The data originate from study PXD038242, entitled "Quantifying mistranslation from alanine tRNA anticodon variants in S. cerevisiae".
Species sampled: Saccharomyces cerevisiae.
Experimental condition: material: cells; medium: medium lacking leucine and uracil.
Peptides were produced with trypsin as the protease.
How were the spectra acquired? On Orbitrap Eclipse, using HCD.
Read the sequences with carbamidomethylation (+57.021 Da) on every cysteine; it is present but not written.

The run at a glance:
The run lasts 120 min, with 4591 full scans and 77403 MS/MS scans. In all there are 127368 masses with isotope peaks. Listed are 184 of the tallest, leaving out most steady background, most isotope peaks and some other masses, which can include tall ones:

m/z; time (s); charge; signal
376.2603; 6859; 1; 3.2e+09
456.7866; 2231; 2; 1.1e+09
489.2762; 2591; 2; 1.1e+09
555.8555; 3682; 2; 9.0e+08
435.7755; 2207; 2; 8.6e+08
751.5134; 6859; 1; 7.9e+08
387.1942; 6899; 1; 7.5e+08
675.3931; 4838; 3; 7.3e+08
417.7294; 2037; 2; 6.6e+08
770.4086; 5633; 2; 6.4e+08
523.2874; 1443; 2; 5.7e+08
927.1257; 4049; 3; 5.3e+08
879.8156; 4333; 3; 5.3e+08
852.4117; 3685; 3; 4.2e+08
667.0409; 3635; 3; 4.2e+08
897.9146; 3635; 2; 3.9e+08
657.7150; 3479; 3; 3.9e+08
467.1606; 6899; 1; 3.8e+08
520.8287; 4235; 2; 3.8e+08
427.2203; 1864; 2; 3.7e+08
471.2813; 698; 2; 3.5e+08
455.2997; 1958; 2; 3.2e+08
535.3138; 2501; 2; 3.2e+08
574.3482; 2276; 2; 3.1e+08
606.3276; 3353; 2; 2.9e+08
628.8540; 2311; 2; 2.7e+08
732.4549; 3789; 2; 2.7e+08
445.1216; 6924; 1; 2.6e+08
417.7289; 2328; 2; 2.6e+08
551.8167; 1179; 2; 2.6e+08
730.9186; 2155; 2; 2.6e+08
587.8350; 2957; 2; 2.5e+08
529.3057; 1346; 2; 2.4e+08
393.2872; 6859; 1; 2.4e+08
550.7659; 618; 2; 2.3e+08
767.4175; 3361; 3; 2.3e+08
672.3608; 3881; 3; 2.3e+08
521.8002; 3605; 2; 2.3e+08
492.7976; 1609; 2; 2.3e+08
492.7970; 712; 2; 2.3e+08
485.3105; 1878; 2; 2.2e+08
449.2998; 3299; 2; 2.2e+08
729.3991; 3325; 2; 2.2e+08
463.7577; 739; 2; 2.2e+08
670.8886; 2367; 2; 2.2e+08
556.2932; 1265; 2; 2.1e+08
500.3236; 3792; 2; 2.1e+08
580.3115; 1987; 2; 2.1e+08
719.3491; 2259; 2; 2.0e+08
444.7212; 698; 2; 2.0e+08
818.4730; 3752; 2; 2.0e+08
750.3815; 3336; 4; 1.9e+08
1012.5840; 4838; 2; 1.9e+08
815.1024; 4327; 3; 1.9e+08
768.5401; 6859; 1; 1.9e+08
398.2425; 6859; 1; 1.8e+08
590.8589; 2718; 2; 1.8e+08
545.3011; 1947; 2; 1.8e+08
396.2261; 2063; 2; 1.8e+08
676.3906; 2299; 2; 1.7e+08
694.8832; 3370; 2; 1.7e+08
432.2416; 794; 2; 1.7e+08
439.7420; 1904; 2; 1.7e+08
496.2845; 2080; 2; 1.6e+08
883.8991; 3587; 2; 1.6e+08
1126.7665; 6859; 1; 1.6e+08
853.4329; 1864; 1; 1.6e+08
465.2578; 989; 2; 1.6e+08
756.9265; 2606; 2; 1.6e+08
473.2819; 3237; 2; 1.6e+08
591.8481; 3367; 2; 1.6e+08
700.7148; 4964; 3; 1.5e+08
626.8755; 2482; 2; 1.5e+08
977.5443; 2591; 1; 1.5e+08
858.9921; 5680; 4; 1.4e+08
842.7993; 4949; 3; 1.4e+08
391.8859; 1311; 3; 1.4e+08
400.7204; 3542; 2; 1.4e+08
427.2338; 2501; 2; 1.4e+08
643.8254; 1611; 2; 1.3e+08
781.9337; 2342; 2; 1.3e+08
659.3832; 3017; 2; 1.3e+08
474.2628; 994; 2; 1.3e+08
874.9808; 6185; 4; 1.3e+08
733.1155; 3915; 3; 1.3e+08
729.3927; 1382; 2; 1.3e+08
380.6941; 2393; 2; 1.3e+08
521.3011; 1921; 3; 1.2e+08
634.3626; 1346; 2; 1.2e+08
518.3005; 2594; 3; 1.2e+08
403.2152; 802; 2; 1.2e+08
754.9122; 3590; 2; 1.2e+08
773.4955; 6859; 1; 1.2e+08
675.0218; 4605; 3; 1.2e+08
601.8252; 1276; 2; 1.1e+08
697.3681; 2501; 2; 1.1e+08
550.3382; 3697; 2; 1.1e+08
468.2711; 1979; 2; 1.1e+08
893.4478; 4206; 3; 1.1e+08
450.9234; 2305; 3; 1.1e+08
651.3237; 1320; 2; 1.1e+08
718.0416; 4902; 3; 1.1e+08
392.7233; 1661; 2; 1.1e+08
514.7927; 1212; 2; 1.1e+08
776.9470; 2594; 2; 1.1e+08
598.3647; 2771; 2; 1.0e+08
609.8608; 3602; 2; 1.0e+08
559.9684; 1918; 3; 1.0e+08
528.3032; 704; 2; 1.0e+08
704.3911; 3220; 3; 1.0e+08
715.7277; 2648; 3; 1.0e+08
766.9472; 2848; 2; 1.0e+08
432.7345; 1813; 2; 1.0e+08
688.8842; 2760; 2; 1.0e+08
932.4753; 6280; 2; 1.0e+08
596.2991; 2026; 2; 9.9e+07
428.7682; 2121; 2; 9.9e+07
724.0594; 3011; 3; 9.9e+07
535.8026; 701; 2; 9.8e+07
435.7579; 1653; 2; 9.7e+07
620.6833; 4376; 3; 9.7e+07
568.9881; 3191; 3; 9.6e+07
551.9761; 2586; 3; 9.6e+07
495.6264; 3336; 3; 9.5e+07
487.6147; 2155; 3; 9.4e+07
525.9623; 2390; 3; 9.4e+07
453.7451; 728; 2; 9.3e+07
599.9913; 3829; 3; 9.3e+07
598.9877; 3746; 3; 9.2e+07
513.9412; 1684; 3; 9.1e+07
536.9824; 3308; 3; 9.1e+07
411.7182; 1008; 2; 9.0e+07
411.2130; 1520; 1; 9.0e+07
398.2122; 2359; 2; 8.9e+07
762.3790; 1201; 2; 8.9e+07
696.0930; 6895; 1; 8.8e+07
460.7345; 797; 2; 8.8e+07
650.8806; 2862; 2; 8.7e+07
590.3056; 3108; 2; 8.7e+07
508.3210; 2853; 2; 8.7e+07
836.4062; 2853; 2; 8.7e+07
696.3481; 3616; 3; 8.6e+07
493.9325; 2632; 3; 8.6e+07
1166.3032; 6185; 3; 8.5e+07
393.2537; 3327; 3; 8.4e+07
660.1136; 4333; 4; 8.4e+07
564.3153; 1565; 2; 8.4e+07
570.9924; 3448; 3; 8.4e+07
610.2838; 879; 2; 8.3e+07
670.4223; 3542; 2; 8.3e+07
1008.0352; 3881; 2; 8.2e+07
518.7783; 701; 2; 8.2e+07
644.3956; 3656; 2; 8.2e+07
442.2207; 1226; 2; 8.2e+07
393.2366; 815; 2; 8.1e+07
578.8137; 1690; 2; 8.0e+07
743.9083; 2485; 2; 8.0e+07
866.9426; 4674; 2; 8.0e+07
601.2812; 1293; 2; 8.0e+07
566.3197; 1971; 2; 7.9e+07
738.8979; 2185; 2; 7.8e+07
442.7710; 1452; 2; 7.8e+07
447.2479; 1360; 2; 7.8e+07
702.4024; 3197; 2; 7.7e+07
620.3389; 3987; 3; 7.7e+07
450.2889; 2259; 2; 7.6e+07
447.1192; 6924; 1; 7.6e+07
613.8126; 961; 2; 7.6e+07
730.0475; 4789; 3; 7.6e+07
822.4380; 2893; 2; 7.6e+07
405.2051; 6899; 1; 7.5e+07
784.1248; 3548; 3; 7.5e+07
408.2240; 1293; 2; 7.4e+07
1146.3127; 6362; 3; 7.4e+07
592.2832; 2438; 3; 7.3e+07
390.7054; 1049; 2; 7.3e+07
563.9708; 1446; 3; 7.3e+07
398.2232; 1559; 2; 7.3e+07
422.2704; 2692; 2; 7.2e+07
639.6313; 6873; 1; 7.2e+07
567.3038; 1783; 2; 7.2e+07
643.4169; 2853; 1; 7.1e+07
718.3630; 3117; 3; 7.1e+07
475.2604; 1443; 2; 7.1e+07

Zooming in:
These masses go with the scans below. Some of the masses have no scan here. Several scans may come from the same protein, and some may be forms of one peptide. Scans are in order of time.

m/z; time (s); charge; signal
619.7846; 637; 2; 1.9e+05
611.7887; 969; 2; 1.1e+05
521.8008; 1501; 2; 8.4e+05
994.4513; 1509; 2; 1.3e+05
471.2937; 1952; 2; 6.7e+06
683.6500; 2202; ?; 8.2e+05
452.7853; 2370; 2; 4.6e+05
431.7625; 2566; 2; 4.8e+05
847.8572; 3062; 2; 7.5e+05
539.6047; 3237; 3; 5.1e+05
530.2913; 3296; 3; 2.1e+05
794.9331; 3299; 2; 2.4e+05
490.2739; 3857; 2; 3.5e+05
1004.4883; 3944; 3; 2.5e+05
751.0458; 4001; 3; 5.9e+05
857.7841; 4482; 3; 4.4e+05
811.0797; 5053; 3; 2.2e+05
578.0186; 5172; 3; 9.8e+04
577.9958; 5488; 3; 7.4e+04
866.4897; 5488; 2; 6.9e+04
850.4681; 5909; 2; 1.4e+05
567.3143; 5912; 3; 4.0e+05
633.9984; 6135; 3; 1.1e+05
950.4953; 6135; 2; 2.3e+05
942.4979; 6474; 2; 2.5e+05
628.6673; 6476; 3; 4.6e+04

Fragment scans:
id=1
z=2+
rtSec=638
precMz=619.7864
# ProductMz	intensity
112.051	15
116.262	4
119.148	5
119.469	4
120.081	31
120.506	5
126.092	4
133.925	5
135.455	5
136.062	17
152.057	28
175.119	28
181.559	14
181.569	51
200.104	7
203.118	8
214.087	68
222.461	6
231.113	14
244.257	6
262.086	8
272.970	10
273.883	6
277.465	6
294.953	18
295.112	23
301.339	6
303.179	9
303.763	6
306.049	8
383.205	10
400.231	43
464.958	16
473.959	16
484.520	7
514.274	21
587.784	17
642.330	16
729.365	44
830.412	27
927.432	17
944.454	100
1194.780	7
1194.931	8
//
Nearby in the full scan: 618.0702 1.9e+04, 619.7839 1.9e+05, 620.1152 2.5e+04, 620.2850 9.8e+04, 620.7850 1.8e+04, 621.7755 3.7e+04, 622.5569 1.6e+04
Rank 1: FM(ox)NTSQNPQR
Confidence in the match: 0.99
From: Pre-mRNA-splicing helicase BRR2 (BRR2, P32639)
Fragment assignments:
imm. F: 120.081
y1: 175.119
b2-64: 231.113
M(ox)N internal: 262.086
b2: 295.112
y2: 303.179
y3-17: 383.205
y3: 400.231
y4: 514.274
precursor-64^2: 587.784
y5: 642.330
y6: 729.365
y7: 830.412
y8-17: 927.432
y8: 944.454

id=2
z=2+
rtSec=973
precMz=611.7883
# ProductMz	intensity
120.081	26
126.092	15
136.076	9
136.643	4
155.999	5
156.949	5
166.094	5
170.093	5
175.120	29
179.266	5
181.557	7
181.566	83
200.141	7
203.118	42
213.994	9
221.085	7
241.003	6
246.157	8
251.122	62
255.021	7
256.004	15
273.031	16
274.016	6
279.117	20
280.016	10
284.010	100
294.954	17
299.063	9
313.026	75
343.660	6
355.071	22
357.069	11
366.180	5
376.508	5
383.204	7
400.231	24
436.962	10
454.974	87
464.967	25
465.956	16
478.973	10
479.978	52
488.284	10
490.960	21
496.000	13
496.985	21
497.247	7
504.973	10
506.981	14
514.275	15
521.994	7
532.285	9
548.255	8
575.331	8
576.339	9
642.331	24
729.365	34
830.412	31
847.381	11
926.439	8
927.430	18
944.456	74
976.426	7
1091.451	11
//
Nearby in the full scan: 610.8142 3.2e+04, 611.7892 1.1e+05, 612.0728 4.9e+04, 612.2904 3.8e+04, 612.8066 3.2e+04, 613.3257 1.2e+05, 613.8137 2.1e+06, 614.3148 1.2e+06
Against scan 1, this peptide measures about 16.00 Da lighter. Recurring here: scan 1's y1, y3, y4, y5, y6, y7 and y8. Moved by the same mass: scan 1's b2 to 279.117.
Rank 1: FMNTSQNPQR
Confidence in the match: 0.99
From: Pre-mRNA-splicing helicase BRR2 (BRR2, P32639)
Fragment assignments:
imm. F: 120.081
y1: 175.120
a2: 251.122
b2: 279.117
y3-17: 383.204
y3: 400.231
y4-17: 497.247
y4: 514.275
y5: 642.331
y6: 729.365
y7: 830.412
y8-18: 926.439
y8-17: 927.430
y8: 944.456

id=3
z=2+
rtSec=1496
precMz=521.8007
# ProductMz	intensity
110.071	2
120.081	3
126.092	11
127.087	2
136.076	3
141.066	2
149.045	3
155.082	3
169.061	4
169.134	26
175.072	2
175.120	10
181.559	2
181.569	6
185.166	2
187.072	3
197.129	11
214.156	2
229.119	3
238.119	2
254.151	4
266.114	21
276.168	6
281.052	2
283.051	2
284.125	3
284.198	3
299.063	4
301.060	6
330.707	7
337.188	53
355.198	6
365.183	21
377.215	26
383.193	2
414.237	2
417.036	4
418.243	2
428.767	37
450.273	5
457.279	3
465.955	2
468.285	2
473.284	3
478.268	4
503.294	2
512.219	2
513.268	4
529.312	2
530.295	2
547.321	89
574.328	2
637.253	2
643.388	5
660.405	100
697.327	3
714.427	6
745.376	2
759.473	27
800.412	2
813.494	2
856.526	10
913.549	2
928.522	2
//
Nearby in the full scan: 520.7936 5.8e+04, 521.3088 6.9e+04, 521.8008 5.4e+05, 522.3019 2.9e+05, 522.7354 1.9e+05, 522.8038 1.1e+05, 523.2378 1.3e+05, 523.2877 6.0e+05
Rank 1: EGPVIK(ac)TTR
Confidence in the match: 0.99
From: NAD-specific glutamate dehydrogenase (GDH2, P33327)
Fragment assignments:
imm. K(ac)-17: 126.092
GP-28 internal: 127.087
GP internal: 155.082
b2-18: 169.061
PV-28 internal: 169.134
y1: 175.120
b2: 187.072
PV internal: 197.129
GPV internal: 254.151
b3-18: 266.114
y2: 276.168
b3: 284.125
IK(ac) internal: 284.198
y5^2: 330.707
a4: 355.198
b4-18: 365.183
y3: 377.215
b4: 383.193
y7^2: 428.767
y8^2: 457.279
b5-18: 478.268
y4-18: 529.312
y4-17: 530.295
y4: 547.321
y5: 660.405
y6: 759.473
y7: 856.526
y8: 913.549

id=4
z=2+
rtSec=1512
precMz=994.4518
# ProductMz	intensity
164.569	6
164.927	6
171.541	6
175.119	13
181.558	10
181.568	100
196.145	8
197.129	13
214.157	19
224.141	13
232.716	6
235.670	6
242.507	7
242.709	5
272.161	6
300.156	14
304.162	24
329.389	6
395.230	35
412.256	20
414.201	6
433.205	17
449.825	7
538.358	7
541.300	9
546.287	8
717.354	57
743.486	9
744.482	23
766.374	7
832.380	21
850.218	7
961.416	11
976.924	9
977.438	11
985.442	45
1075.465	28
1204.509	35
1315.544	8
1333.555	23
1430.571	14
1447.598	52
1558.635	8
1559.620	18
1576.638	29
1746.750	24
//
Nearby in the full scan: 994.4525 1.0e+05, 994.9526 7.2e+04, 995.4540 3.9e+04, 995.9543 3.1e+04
Rank 1: QLK(ac)ENEENEDGNIEER
Confidence in the match: 0.99
From: Pre-mRNA-splicing helicase BRR2 (BRR2, P32639)
Fragment assignments:
y1: 175.119
a2: 214.157
b2-18: 224.141
K(ac)E-28 internal: 272.161
K(ac)E internal: 300.156
y2: 304.162
b3-17: 395.230
b3: 412.256
K(ac)EN internal: 414.201
y3: 433.205
b4: 541.300
y4: 546.287
y6: 717.354
b6-18: 766.374
y7: 832.380
y8: 961.416
precursor-18^2: 985.442
y9: 1075.465
y10: 1204.509
y11-18: 1315.544
y11: 1333.555
y12-17: 1430.571
y12: 1447.598
y13-18: 1558.635
y13-17: 1559.620
y13: 1576.638
y14: 1746.750

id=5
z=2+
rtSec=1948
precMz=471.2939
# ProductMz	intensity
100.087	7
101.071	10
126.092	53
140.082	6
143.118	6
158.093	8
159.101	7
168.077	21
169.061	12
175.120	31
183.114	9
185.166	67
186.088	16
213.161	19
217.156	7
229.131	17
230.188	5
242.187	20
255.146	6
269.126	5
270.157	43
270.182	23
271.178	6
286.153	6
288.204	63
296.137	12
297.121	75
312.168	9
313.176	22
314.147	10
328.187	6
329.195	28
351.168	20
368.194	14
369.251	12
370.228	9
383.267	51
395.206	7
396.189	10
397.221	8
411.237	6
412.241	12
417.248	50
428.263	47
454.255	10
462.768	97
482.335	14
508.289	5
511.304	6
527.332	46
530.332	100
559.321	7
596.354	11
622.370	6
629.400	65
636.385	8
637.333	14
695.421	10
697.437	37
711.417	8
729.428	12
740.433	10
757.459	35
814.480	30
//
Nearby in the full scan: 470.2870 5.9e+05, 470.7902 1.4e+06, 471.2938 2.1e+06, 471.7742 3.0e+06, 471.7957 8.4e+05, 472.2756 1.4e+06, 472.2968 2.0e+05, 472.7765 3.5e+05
Rank 1: VLK(ac)VDK(ac)R
Confidence in the match: 0.35
From: Pre-mRNA-splicing helicase BRR2 (BRR2, P32639), if the peptide is right
Fragment assignments:
imm. K(ac)-17: 126.092
imm. K(ac): 143.118
y1-17: 158.093
y1: 175.120
a2: 185.166
b2: 213.161
b3: 383.267
b4: 482.335
y4: 559.321
y5-18: 711.417
y5: 729.428

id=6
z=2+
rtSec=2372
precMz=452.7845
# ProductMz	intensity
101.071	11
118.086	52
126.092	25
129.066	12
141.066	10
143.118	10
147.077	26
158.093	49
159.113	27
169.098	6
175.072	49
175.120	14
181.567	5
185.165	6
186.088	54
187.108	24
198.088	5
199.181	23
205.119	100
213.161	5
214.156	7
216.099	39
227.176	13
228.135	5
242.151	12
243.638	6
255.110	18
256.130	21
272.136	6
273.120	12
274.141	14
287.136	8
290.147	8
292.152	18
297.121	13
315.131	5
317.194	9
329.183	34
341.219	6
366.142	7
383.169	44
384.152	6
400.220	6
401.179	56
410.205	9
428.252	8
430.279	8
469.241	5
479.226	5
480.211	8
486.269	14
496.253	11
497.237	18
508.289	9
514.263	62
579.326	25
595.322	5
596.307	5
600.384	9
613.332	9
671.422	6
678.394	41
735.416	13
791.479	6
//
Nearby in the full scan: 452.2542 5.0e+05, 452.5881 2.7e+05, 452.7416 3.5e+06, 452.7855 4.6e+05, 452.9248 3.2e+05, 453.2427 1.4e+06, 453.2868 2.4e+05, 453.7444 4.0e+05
Rank 1: LLVAYK(ac)R
Confidence in the match: 0.85
From: NAD-specific glutamate dehydrogenase (GDH2, P33327)
Fragment assignments:
imm. K(ac)-17: 126.092
imm. K(ac): 143.118
y1-17: 158.093
y1: 175.120
a2: 199.181
b2: 227.176
y3: 508.289
y4: 579.326
y5: 678.394
y6: 791.479

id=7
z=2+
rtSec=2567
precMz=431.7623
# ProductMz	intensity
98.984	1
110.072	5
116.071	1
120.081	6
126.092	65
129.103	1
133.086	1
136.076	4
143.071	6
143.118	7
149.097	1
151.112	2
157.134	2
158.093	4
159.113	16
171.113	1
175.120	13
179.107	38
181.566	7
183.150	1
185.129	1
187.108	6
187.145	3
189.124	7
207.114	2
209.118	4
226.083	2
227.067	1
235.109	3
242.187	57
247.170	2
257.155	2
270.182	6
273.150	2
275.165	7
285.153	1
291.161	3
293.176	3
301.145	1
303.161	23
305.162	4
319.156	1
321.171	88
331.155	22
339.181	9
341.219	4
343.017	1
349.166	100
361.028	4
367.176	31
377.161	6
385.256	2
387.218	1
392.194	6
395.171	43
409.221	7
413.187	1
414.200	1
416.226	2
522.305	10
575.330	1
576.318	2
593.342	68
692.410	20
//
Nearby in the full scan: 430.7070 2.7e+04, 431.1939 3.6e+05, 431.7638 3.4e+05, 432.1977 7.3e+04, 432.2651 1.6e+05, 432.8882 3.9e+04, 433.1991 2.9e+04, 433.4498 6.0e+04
Rank 1: K(ac)VAISFR
Confidence in the match: 0.90
From: NAD-specific glutamate dehydrogenase (GDH2, P33327)
Fragment assignments:
imm. F: 120.081
imm. K(ac)-17: 126.092
a1: 143.118
y1-17: 158.093
y1: 175.120
a2: 242.187
b2: 270.182
y2-17: 305.162
b3: 341.219
y3-17: 392.194
y3: 409.221
y4: 522.305
y5-18: 575.330
y5-17: 576.318
y5: 593.342
y6: 692.410

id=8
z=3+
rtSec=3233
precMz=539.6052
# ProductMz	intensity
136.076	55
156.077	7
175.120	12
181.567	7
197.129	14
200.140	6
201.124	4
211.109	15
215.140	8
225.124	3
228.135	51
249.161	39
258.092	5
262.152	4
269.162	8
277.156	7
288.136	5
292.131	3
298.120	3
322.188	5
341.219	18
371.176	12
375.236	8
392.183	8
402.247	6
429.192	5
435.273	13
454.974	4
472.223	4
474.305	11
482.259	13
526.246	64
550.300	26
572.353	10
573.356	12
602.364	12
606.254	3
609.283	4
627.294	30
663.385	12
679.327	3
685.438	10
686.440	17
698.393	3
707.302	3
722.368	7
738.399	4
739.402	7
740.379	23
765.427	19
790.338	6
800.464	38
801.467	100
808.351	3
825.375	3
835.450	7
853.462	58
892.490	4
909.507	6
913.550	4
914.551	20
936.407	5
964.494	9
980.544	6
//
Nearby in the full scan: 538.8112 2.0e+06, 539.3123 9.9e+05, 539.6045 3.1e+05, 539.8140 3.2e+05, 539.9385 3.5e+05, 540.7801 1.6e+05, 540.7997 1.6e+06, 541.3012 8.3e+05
Rank 1: ELDEHTTQIDLFR
Confidence in the match: 0.90
From: Pre-mRNA-splicing helicase BRR2 (BRR2, P32639)
Fragment assignments:
y1: 175.120
a2: 215.140
b2-18: 225.124
y2: 322.188
y3: 435.273
y4: 550.300
b5-18: 606.254
y5: 663.385
y11-17^2: 679.327
b6-18: 707.302
b7-18: 808.351
y7: 892.490
b8-18: 936.407

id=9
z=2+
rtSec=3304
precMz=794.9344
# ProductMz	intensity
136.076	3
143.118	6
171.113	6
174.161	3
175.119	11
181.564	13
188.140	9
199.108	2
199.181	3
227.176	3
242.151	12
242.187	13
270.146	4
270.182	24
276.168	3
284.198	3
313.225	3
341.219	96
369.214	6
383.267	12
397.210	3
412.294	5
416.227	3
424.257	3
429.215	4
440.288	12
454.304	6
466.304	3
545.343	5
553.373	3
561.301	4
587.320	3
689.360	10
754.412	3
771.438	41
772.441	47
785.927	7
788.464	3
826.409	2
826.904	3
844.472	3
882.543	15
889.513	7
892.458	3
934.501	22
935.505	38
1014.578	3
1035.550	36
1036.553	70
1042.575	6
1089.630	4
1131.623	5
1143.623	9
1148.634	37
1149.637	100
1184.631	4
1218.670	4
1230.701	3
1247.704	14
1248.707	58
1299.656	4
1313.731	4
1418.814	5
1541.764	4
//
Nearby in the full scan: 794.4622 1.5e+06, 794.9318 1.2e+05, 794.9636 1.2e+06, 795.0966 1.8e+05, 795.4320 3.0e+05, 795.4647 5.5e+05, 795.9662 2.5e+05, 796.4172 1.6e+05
Rank 1: QFK(ac)TCPVEVIK(ac)R
Confidence in the match: 0.40
From: Pre-mRNA-splicing helicase BRR2 (BRR2, P32639), if the peptide is right
Fragment assignments:
imm. K(ac): 143.118
y1: 175.119
b3-17: 429.215
precursor-18^2: 785.927
y7: 882.543
y8: 1042.575
y9: 1143.623
y10: 1313.731

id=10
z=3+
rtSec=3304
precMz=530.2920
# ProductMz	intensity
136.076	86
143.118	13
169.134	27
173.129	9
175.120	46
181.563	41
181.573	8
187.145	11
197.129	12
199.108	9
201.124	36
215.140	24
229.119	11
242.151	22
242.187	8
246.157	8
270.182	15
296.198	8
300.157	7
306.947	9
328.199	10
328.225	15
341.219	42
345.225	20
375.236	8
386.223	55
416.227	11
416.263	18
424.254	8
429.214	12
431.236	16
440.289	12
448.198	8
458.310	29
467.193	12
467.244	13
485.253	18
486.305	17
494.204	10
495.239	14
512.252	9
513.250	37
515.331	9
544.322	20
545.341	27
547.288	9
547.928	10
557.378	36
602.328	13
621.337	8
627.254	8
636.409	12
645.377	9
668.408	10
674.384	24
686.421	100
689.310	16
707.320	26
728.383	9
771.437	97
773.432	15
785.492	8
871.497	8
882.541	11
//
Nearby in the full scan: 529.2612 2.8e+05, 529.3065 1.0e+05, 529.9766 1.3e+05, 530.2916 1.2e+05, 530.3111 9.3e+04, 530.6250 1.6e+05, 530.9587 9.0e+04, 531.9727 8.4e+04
Rank 1: QFK(ac)TCPVEVIK(ac)R
Confidence in the match: 0.85
From: Pre-mRNA-splicing helicase BRR2 (BRR2, P32639)
Fragment assignments:
imm. K(ac): 143.118
y1: 175.120
y2-17: 328.199
y2: 345.225
b3-17: 429.214
y3: 458.310
b4: 547.288
y4: 557.378
y5-18: 668.408
y5: 686.421
b5-18: 689.310
b5: 707.320
y6: 785.492
y7: 882.541

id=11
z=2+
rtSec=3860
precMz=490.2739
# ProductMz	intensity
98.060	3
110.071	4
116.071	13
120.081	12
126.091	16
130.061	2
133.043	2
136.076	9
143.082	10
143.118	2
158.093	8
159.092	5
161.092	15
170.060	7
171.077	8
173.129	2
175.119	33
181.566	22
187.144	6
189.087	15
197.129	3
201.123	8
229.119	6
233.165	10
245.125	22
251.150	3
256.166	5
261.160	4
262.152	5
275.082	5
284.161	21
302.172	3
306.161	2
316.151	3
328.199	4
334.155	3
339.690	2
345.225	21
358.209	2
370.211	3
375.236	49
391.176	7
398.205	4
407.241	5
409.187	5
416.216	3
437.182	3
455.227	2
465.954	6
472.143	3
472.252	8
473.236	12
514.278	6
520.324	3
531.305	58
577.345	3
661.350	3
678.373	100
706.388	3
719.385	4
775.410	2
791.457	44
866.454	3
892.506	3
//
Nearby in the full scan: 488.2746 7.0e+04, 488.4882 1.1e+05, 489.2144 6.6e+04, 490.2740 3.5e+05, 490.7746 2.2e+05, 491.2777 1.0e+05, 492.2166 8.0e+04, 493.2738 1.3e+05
Rank 1: STIFWGIR
Confidence in the match: 0.99
From: Pre-mRNA-splicing helicase BRR2 (BRR2, P32639)
Fragment assignments:
imm. F: 120.081
y1-17: 158.093
imm. W: 159.092
a2: 161.092
b2-18: 171.077
y1: 175.119
b2: 189.087
IF-28 internal: 233.165
IF internal: 261.160
b3-18: 284.161
b3: 302.172
FW-28 internal: 306.161
y3-17: 328.199
FW internal: 334.155
y5^2: 339.690
y3: 345.225
FWG internal: 391.176
y4-17: 514.278
y4: 531.305
y5-17: 661.350
y5: 678.373
y6: 791.457
y7: 892.506

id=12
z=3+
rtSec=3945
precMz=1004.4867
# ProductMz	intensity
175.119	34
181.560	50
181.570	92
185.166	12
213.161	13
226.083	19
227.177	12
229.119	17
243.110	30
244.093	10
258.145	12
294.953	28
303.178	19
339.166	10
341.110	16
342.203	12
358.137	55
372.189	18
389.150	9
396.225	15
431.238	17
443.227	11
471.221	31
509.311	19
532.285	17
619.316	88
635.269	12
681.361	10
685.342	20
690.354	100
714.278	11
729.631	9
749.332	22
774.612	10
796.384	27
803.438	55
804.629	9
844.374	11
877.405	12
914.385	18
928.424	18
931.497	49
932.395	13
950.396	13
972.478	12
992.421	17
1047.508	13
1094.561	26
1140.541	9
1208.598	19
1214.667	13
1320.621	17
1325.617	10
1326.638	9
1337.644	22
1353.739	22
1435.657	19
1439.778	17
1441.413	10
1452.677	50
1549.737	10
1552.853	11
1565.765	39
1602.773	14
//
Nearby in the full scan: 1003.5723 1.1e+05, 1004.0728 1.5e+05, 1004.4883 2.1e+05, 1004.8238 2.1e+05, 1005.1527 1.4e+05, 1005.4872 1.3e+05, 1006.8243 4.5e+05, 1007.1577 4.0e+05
Rank 1: NQDIYDLNSK(ac)NVIDENYQLASTQQR
Confidence in the match: 0.99
From: NAD-specific glutamate dehydrogenase (GDH2, P33327)
Fragment assignments:
y1: 175.119
VI-28 internal: 185.166
VI internal: 213.161
b2-17: 226.083
DI internal: 229.119
b2: 243.110
QD internal: 244.093
SK(ac) internal: 258.145
y2: 303.178
b3-17: 341.110
b3: 358.137
NSK(ac) internal: 372.189
y3: 431.238
a4: 443.227
b4: 471.221
y4: 532.285
y5: 619.316
y6: 690.354
y7: 803.438
y8: 931.497
y9: 1094.561
y10: 1208.598
y11-17: 1320.621
y11: 1337.644
y12-17: 1435.657
y12: 1452.677
y13: 1565.765

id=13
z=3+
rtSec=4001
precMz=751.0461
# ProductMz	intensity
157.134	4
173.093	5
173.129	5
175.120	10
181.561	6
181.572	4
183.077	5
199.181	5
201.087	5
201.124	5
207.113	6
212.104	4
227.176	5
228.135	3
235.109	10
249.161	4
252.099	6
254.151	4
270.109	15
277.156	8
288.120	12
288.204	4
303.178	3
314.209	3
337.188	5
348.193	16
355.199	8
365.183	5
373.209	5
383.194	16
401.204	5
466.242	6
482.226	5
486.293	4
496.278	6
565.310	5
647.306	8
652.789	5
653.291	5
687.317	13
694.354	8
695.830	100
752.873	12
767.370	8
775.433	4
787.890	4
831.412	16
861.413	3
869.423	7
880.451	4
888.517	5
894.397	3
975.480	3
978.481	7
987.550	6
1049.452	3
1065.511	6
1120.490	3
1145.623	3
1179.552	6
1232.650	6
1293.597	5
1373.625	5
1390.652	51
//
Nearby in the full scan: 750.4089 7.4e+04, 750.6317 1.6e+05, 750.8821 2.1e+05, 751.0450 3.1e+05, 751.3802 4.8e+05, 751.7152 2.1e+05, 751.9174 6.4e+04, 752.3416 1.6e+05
Rank 1: EASLLYAIPNNSFHEVYQR
Confidence in the match: 0.99
From: NAD-specific glutamate dehydrogenase (GDH2, P33327)
Fragment assignments:
a2: 173.093
SL-28 internal: 173.129
y1: 175.120
b2-18: 183.077
LL-28 internal: 199.181
b2: 201.087
SL internal: 201.124
YA-28 internal: 207.113
PN internal: 212.104
LL internal: 227.176
YA internal: 235.109
LY-28 internal: 249.161
b3-18: 270.109
LY internal: 277.156
b3: 288.120
y2: 303.178
SLL internal: 314.209
LYA internal: 348.193
a4: 373.209
b4-18: 383.194
b4: 401.204
y3: 466.242
b5-18: 496.278
y4: 565.310
y10^2: 647.306
y11-17^2: 687.317
y5: 694.354
y11^2: 695.830
y13^2: 787.890
y6: 831.412
y14^2: 869.423
y7: 978.481
y8: 1065.511
y9: 1179.552
y10: 1293.597
y11-17: 1373.625
y11: 1390.652

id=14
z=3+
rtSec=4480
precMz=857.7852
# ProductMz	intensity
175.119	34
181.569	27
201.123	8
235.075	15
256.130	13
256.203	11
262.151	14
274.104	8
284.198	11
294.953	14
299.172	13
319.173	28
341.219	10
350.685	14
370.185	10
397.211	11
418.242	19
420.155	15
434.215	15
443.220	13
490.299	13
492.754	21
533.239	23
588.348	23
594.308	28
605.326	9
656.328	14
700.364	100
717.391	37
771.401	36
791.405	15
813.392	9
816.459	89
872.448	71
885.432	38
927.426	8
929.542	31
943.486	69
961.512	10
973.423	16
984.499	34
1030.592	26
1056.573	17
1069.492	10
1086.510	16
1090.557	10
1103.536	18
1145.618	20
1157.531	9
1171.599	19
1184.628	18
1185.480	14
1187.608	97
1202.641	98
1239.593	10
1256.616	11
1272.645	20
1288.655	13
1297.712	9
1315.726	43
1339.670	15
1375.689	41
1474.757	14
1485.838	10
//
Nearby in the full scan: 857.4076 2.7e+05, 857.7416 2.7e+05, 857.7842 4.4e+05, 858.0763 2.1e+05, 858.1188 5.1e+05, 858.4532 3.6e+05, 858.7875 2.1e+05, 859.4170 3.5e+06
Rank 1: K(ac)QIDETQVLVSTPEK(ac)WDITTR
Confidence in the match: 0.90
From: Pre-mRNA-splicing helicase BRR2 (BRR2, P32639)
Fragment assignments:
y1: 175.119
b2: 299.172
QVL internal: 341.219
b6-18^2: 370.185
PEK(ac) internal: 397.211
b7-18^2: 434.215
b7^2: 443.220
y4: 490.299
b8^2: 492.754
y9^2: 594.308
y5: 605.326
b5: 656.328
y6: 791.405
b7: 885.432
y7: 961.512
b8: 984.499
y8: 1090.557
y9: 1187.608
y10: 1288.655
y11: 1375.689
y12: 1474.757

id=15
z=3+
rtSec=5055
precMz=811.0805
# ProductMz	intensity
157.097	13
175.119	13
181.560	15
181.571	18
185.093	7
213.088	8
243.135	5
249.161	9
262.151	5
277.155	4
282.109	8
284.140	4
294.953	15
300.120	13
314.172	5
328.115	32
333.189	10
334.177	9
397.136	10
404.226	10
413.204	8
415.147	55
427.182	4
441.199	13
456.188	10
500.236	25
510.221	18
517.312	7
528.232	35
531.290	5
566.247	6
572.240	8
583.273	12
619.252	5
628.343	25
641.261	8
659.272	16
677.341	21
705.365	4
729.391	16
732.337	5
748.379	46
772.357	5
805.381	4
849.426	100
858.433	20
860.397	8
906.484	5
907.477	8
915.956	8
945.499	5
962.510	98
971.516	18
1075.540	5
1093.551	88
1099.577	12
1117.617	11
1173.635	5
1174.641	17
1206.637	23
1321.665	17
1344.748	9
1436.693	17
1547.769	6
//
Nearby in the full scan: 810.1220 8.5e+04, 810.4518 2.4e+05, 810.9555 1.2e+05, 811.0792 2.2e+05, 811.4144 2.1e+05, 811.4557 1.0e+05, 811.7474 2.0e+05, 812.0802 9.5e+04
Rank 1: LEASTVPWGDYLQLETPAEVGR
Confidence in the match: 0.90
From: Pre-mRNA-splicing helicase BRR2 (BRR2, P32639)
Fragment assignments:
y1: 175.119
b2: 243.135
b3: 314.172
y5: 531.290
y6: 628.343
y7: 729.391
y8: 858.433
y16^2: 915.956
y9: 971.516
y10: 1099.577
y14: 1547.769

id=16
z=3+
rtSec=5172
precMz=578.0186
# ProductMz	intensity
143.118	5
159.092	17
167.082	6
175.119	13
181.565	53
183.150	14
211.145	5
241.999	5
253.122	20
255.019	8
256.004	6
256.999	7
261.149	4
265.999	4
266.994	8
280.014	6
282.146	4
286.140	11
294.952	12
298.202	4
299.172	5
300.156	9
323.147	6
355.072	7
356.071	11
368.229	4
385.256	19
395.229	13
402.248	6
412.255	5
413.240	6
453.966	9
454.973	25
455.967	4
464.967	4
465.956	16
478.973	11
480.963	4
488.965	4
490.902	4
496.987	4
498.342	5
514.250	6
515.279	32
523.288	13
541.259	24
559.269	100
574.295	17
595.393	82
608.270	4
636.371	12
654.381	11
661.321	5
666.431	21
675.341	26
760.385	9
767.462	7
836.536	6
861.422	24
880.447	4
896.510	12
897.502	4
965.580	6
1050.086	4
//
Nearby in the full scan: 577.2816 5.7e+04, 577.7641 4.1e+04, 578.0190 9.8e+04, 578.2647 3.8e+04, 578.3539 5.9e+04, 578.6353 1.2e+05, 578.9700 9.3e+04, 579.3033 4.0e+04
Rank 1: ELK(ac)QLLEK(ac)APIPIR
Confidence in the match: 0.85
From: Pre-mRNA-splicing helicase BRR2 (BRR2, P32639)
Fragment assignments:
imm. K(ac): 143.118
y1: 175.119
y5^2: 298.202
y3-17: 368.229
y3: 385.256
b3-18: 395.229
LK(ac)Q internal: 412.255
b3: 413.240
y4: 498.342
b4-18: 523.288
y5: 595.393
b5-18: 636.371
b5: 654.381
y6: 666.431
b6: 767.462
y7: 836.536
b7: 896.510
y8: 965.580

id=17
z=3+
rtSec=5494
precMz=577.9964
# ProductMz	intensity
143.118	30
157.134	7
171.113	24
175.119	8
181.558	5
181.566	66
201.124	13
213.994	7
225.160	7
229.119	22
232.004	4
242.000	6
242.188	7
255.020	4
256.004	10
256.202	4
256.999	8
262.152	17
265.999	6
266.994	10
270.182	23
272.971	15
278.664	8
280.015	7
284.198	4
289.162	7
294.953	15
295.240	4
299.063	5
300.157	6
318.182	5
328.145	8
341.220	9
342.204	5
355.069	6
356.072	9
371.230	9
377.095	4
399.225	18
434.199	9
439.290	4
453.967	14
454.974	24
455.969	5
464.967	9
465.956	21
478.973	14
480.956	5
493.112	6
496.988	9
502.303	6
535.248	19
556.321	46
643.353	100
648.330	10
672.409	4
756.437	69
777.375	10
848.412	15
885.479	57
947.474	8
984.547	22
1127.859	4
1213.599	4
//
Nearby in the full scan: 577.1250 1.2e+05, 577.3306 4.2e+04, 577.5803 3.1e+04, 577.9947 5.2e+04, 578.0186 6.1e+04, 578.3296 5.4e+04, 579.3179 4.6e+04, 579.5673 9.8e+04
Rank 1: LAFLGIK(ac)VAELTGDSR
Confidence in the match: 0.90
From: Pre-mRNA-splicing helicase BRR2 (BRR2, P32639)
Fragment assignments:
imm. K(ac): 143.118
a2: 157.134
y1: 175.119
y2: 262.152
y4: 434.199
b5: 502.303
y5: 535.248
y6: 648.330
y7: 777.375
y8: 848.412
y9: 947.474

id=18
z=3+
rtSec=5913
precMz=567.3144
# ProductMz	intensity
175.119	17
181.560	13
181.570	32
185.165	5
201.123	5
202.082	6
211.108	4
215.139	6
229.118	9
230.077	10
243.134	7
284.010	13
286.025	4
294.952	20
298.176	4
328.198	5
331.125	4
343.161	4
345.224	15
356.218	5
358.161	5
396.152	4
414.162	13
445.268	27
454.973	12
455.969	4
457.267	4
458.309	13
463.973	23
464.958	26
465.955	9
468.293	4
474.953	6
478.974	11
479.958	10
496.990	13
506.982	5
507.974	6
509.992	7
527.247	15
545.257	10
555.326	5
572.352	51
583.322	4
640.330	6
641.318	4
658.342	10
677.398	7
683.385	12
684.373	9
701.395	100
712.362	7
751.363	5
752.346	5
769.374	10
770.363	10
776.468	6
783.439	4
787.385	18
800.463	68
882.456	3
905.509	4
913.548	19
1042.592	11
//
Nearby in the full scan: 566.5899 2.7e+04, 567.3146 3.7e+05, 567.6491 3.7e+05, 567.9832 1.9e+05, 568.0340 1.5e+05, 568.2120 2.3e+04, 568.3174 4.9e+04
Rank 1: NDTTLLEIVENLK(ac)R
Confidence in the match: 0.99
From: NAD-specific glutamate dehydrogenase (GDH2, P33327)
Fragment assignments:
y1: 175.119
VE-28 internal: 201.123
a2: 202.082
VE-18 internal: 211.108
TL internal: 215.139
VE internal: 229.118
b2: 230.077
LE internal: 243.134
y2-17: 328.198
b3: 331.125
VEN internal: 343.161
y2: 345.224
LLE internal: 356.218
b4-18: 414.162
TLLE internal: 457.267
y3: 458.309
b5-18: 527.247
b5: 545.257
y4-17: 555.326
y4: 572.352
b6-18: 640.330
b6-17: 641.318
b6: 658.342
y5-18: 683.385
y5-17: 684.373
y5: 701.395
b7-18: 769.374
b7-17: 770.363
y6-17: 783.439
b7: 787.385
y6: 800.463
b8-18: 882.456
y7: 913.548
y8: 1042.592

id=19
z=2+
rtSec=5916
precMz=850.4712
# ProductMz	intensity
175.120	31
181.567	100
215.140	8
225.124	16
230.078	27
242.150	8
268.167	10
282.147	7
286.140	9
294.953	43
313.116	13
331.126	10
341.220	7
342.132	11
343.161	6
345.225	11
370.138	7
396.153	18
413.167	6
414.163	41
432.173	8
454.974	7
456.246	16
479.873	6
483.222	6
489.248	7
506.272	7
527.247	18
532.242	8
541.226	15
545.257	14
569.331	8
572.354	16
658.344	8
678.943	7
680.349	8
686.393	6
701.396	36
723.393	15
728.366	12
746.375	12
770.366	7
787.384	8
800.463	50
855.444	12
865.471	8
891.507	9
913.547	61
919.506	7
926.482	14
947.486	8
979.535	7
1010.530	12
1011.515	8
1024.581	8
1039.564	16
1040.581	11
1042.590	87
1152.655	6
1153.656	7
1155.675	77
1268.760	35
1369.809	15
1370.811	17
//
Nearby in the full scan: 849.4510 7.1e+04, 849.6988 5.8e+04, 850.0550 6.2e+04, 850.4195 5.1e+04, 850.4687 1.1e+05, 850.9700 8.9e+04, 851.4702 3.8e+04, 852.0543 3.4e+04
The same neutral mass as scan 18, at another charge and at about the same time. The peaks in common include that scan's b7, y1, y2, y4, y5, y6, y7 and y8.
Rank 1: NDTTLLEIVENLK(ac)R
Confidence in the match: 0.99
From: NAD-specific glutamate dehydrogenase (GDH2, P33327)
Fragment assignments:
y1: 175.120
TL internal: 215.140
b2: 230.078
b3-18: 313.116
b3: 331.126
VEN internal: 343.161
y2: 345.225
b4-18: 414.163
b4: 432.173
IVEN internal: 456.246
b5-18: 527.247
b5: 545.257
y9-18^2: 569.331
y4: 572.354
b6: 658.344
y5: 701.396
b7: 787.384
y6: 800.463
y7: 913.547
y8-18: 1024.581
y8: 1042.590
y9: 1155.675
y10: 1268.760
y11: 1369.809
y11 iso1: 1370.811

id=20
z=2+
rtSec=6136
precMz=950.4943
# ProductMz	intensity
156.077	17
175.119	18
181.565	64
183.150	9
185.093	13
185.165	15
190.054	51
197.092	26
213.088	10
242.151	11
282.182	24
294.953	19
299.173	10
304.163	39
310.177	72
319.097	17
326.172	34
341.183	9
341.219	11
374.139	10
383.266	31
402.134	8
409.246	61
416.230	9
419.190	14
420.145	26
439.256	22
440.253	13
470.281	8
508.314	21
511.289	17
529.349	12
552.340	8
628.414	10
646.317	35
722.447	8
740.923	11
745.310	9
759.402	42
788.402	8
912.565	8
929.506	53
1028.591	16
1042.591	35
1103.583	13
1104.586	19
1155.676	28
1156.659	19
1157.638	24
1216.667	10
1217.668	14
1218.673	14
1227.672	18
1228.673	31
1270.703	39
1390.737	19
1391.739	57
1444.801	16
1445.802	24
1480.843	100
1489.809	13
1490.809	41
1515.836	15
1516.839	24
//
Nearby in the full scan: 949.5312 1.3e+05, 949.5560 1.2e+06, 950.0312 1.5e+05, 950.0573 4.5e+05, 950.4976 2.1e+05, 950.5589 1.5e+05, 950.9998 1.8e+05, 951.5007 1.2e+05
Rank 1: (ac)-M(ox)ETPLDLLK(ac)LNLDER
Confidence in the match: 0.99
From: LSM complex subunit LSM3 (LSM3, P57743)
Fragment assignments:
y1: 175.119
b1: 190.054
y2: 304.163
b2: 319.097
PLD internal: 326.172
LNL internal: 341.219
b3-18: 402.134
y3: 419.190
b3: 420.145
PLDL internal: 439.256
PLDLL internal: 552.340
y5: 646.317
PLDLLK(ac) internal: 722.447
y12^2: 740.923
b6: 745.310
y6: 759.402
y7: 929.506
y8: 1042.591
y9: 1155.676
y10: 1270.703
y12: 1480.843

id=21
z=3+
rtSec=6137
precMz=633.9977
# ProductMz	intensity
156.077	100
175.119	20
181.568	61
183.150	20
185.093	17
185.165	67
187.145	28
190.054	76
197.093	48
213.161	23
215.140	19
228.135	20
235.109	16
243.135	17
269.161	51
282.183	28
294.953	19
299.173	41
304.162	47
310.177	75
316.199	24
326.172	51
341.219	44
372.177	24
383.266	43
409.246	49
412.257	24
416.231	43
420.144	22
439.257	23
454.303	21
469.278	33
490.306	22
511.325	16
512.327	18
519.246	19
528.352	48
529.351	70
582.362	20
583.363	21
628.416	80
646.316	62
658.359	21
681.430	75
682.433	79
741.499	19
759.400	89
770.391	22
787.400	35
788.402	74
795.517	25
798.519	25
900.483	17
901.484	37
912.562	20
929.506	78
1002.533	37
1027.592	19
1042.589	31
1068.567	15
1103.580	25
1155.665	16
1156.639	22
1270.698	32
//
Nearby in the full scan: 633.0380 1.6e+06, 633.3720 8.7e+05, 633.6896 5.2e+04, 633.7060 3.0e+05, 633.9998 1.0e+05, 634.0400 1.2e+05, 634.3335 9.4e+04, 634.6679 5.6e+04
Same neutral mass as scan 20, at another charge and at about the same time. The peaks in common include scan 20's y1, y2, y5, y6, y7, y8, y9 and y10.
Rank 1: (ac)-M(ox)ETPLDLLK(ac)LNLDER
Confidence in the match: 0.99
From: LSM complex subunit LSM3 (LSM3, P57743)
Fragment assignments:
y1: 175.119
b1: 190.054
y2: 304.162
b3: 420.144
y5: 646.316
y6: 759.400
y7: 929.506
y8: 1042.589
y9: 1155.665
y10: 1270.698

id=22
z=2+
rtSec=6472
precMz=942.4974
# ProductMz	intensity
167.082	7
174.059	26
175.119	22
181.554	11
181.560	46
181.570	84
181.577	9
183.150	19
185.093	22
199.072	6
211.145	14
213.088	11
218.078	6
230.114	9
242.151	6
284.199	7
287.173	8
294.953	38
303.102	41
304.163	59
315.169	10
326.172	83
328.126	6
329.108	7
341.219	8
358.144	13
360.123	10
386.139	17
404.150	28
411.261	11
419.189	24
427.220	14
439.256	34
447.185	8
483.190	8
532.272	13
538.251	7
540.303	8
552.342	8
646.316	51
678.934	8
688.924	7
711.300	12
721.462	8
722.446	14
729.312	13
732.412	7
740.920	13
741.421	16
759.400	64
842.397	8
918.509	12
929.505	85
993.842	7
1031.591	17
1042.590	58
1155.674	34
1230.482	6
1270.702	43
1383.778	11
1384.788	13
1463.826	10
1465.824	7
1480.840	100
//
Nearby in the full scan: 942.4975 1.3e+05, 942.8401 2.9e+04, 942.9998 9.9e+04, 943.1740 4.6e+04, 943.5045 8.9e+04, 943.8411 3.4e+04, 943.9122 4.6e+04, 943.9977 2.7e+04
Relative to scan 21, this peptide measures about 15.99 Da lighter. Recurring here: that scan's y1, y2, y5, y6, y7, y8, y9 and y10. Moved by the same mass: scan 21's b1 to 174.059, b3 to 404.150.
Rank 1: (ac)-METPLDLLK(ac)LNLDER
Confidence in the match: 0.99
From: LSM complex subunit LSM3 (LSM3, P57743)
Fragment assignments:
b1: 174.059
y1: 175.119
PL-28 internal: 183.150
PL internal: 211.145
LK(ac) internal: 284.199
b2: 303.102
y2: 304.163
PLD internal: 326.172
LNL internal: 341.219
b3-18: 386.139
b3: 404.150
y3: 419.189
TPLD internal: 427.220
PLDL internal: 439.256
b4-18: 483.190
y4: 532.272
PLDLL internal: 552.342
y5: 646.316
b6-18: 711.300
PLDLLK(ac) internal: 722.446
b6: 729.312
y12-17^2: 732.412
y12^2: 740.920
y12^2 iso1: 741.421
y6: 759.400
b7: 842.397
y7: 929.505
y8: 1042.590
y9: 1155.674
y10: 1270.702
y11: 1383.778
y11 iso1: 1384.788
y12: 1480.840

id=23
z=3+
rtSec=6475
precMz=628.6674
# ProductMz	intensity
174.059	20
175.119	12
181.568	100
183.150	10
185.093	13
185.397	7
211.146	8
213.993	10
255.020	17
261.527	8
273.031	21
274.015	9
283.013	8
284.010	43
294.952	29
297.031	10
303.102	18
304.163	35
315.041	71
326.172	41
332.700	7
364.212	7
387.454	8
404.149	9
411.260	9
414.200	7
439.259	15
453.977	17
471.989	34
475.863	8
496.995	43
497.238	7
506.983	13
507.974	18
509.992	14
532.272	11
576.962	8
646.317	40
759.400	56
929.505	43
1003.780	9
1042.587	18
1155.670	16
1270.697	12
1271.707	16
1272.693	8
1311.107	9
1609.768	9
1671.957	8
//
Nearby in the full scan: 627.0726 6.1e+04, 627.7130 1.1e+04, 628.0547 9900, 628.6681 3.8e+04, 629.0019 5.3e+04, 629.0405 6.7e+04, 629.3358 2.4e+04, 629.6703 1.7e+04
Same neutral mass as scan 22, in a different charge state and at about the same time. Recurring here: that scan's y2, y4, y5, y6, y7, y8, y9 and y10.
Rank 1: (ac)-METPLDLLK(ac)LNLDER
Confidence in the match: 0.99
From: LSM complex subunit LSM3 (LSM3, P57743)
Fragment assignments:
b1: 174.059
y1: 175.119
b2: 303.102
y2: 304.163
PLD internal: 326.172
b3: 404.149
PLDL internal: 439.259
y4: 532.272
y5: 646.317
y6: 759.400
y7: 929.505
y8: 1042.587
y9: 1155.670
y10: 1270.697
y10 iso1: 1271.707

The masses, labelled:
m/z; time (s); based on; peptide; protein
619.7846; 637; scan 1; FM(ox)NTSQNPQR; BRR2
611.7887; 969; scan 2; FMNTSQNPQR; BRR2
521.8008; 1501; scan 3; EGPVIK(ac)TTR; GDH2
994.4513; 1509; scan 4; QLK(ac)ENEENEDGNIEER; BRR2
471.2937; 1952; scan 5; VLK(ac)VDK(ac)R (only a guess); BRR2, if the peptide is right
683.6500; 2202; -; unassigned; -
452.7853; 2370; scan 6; LLVAYK(ac)R; GDH2
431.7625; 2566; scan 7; K(ac)VAISFR; GDH2
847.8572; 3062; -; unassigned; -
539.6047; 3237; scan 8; ELDEHTTQIDLFR; BRR2
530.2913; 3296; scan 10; QFK(ac)TCPVEVIK(ac)R; BRR2
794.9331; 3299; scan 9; QFK(ac)TCPVEVIK(ac)R (only a guess); BRR2, if the peptide is right
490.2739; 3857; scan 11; STIFWGIR; BRR2
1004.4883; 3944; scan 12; NQDIYDLNSK(ac)NVIDENYQLASTQQR; GDH2
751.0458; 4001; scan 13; EASLLYAIPNNSFHEVYQR; GDH2
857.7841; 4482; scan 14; K(ac)QIDETQVLVSTPEK(ac)WDITTR; BRR2
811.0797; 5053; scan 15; LEASTVPWGDYLQLETPAEVGR; BRR2
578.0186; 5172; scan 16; ELK(ac)QLLEK(ac)APIPIR; BRR2
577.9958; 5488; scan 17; LAFLGIK(ac)VAELTGDSR; BRR2
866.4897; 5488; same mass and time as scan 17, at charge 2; LAFLGIK(ac)VAELTGDSR; BRR2
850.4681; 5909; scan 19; NDTTLLEIVENLK(ac)R; GDH2
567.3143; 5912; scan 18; NDTTLLEIVENLK(ac)R; GDH2
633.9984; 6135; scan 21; (ac)-M(ox)ETPLDLLK(ac)LNLDER; LSM3
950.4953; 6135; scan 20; (ac)-M(ox)ETPLDLLK(ac)LNLDER; LSM3
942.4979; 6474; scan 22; (ac)-METPLDLLK(ac)LNLDER; LSM3
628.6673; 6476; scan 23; (ac)-METPLDLLK(ac)LNLDER; LSM3

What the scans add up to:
- Scans 1, 2, 4, 8, 10, 11, 14, 15, 16 and 17: 9 peptides of Pre-mRNA-splicing helicase BRR2 (BRR2, P32639). These scans cover residues 33-42, 150-165, 354-361, 578-593, 597-617, 1021-1033, 1053-1066 and 1148-1181 of its 2163 residues. Scans 5 and 9 may belong here too.
- Scans 3, 6, 7, 12, 13, 18 and 19: 6 peptides of NAD-specific glutamate dehydrogenase (GDH2, P33327). These scans cover residues 271-279, 289-295, 362-380, 421-434, 536-542 and 591-615 of its 1092 residues.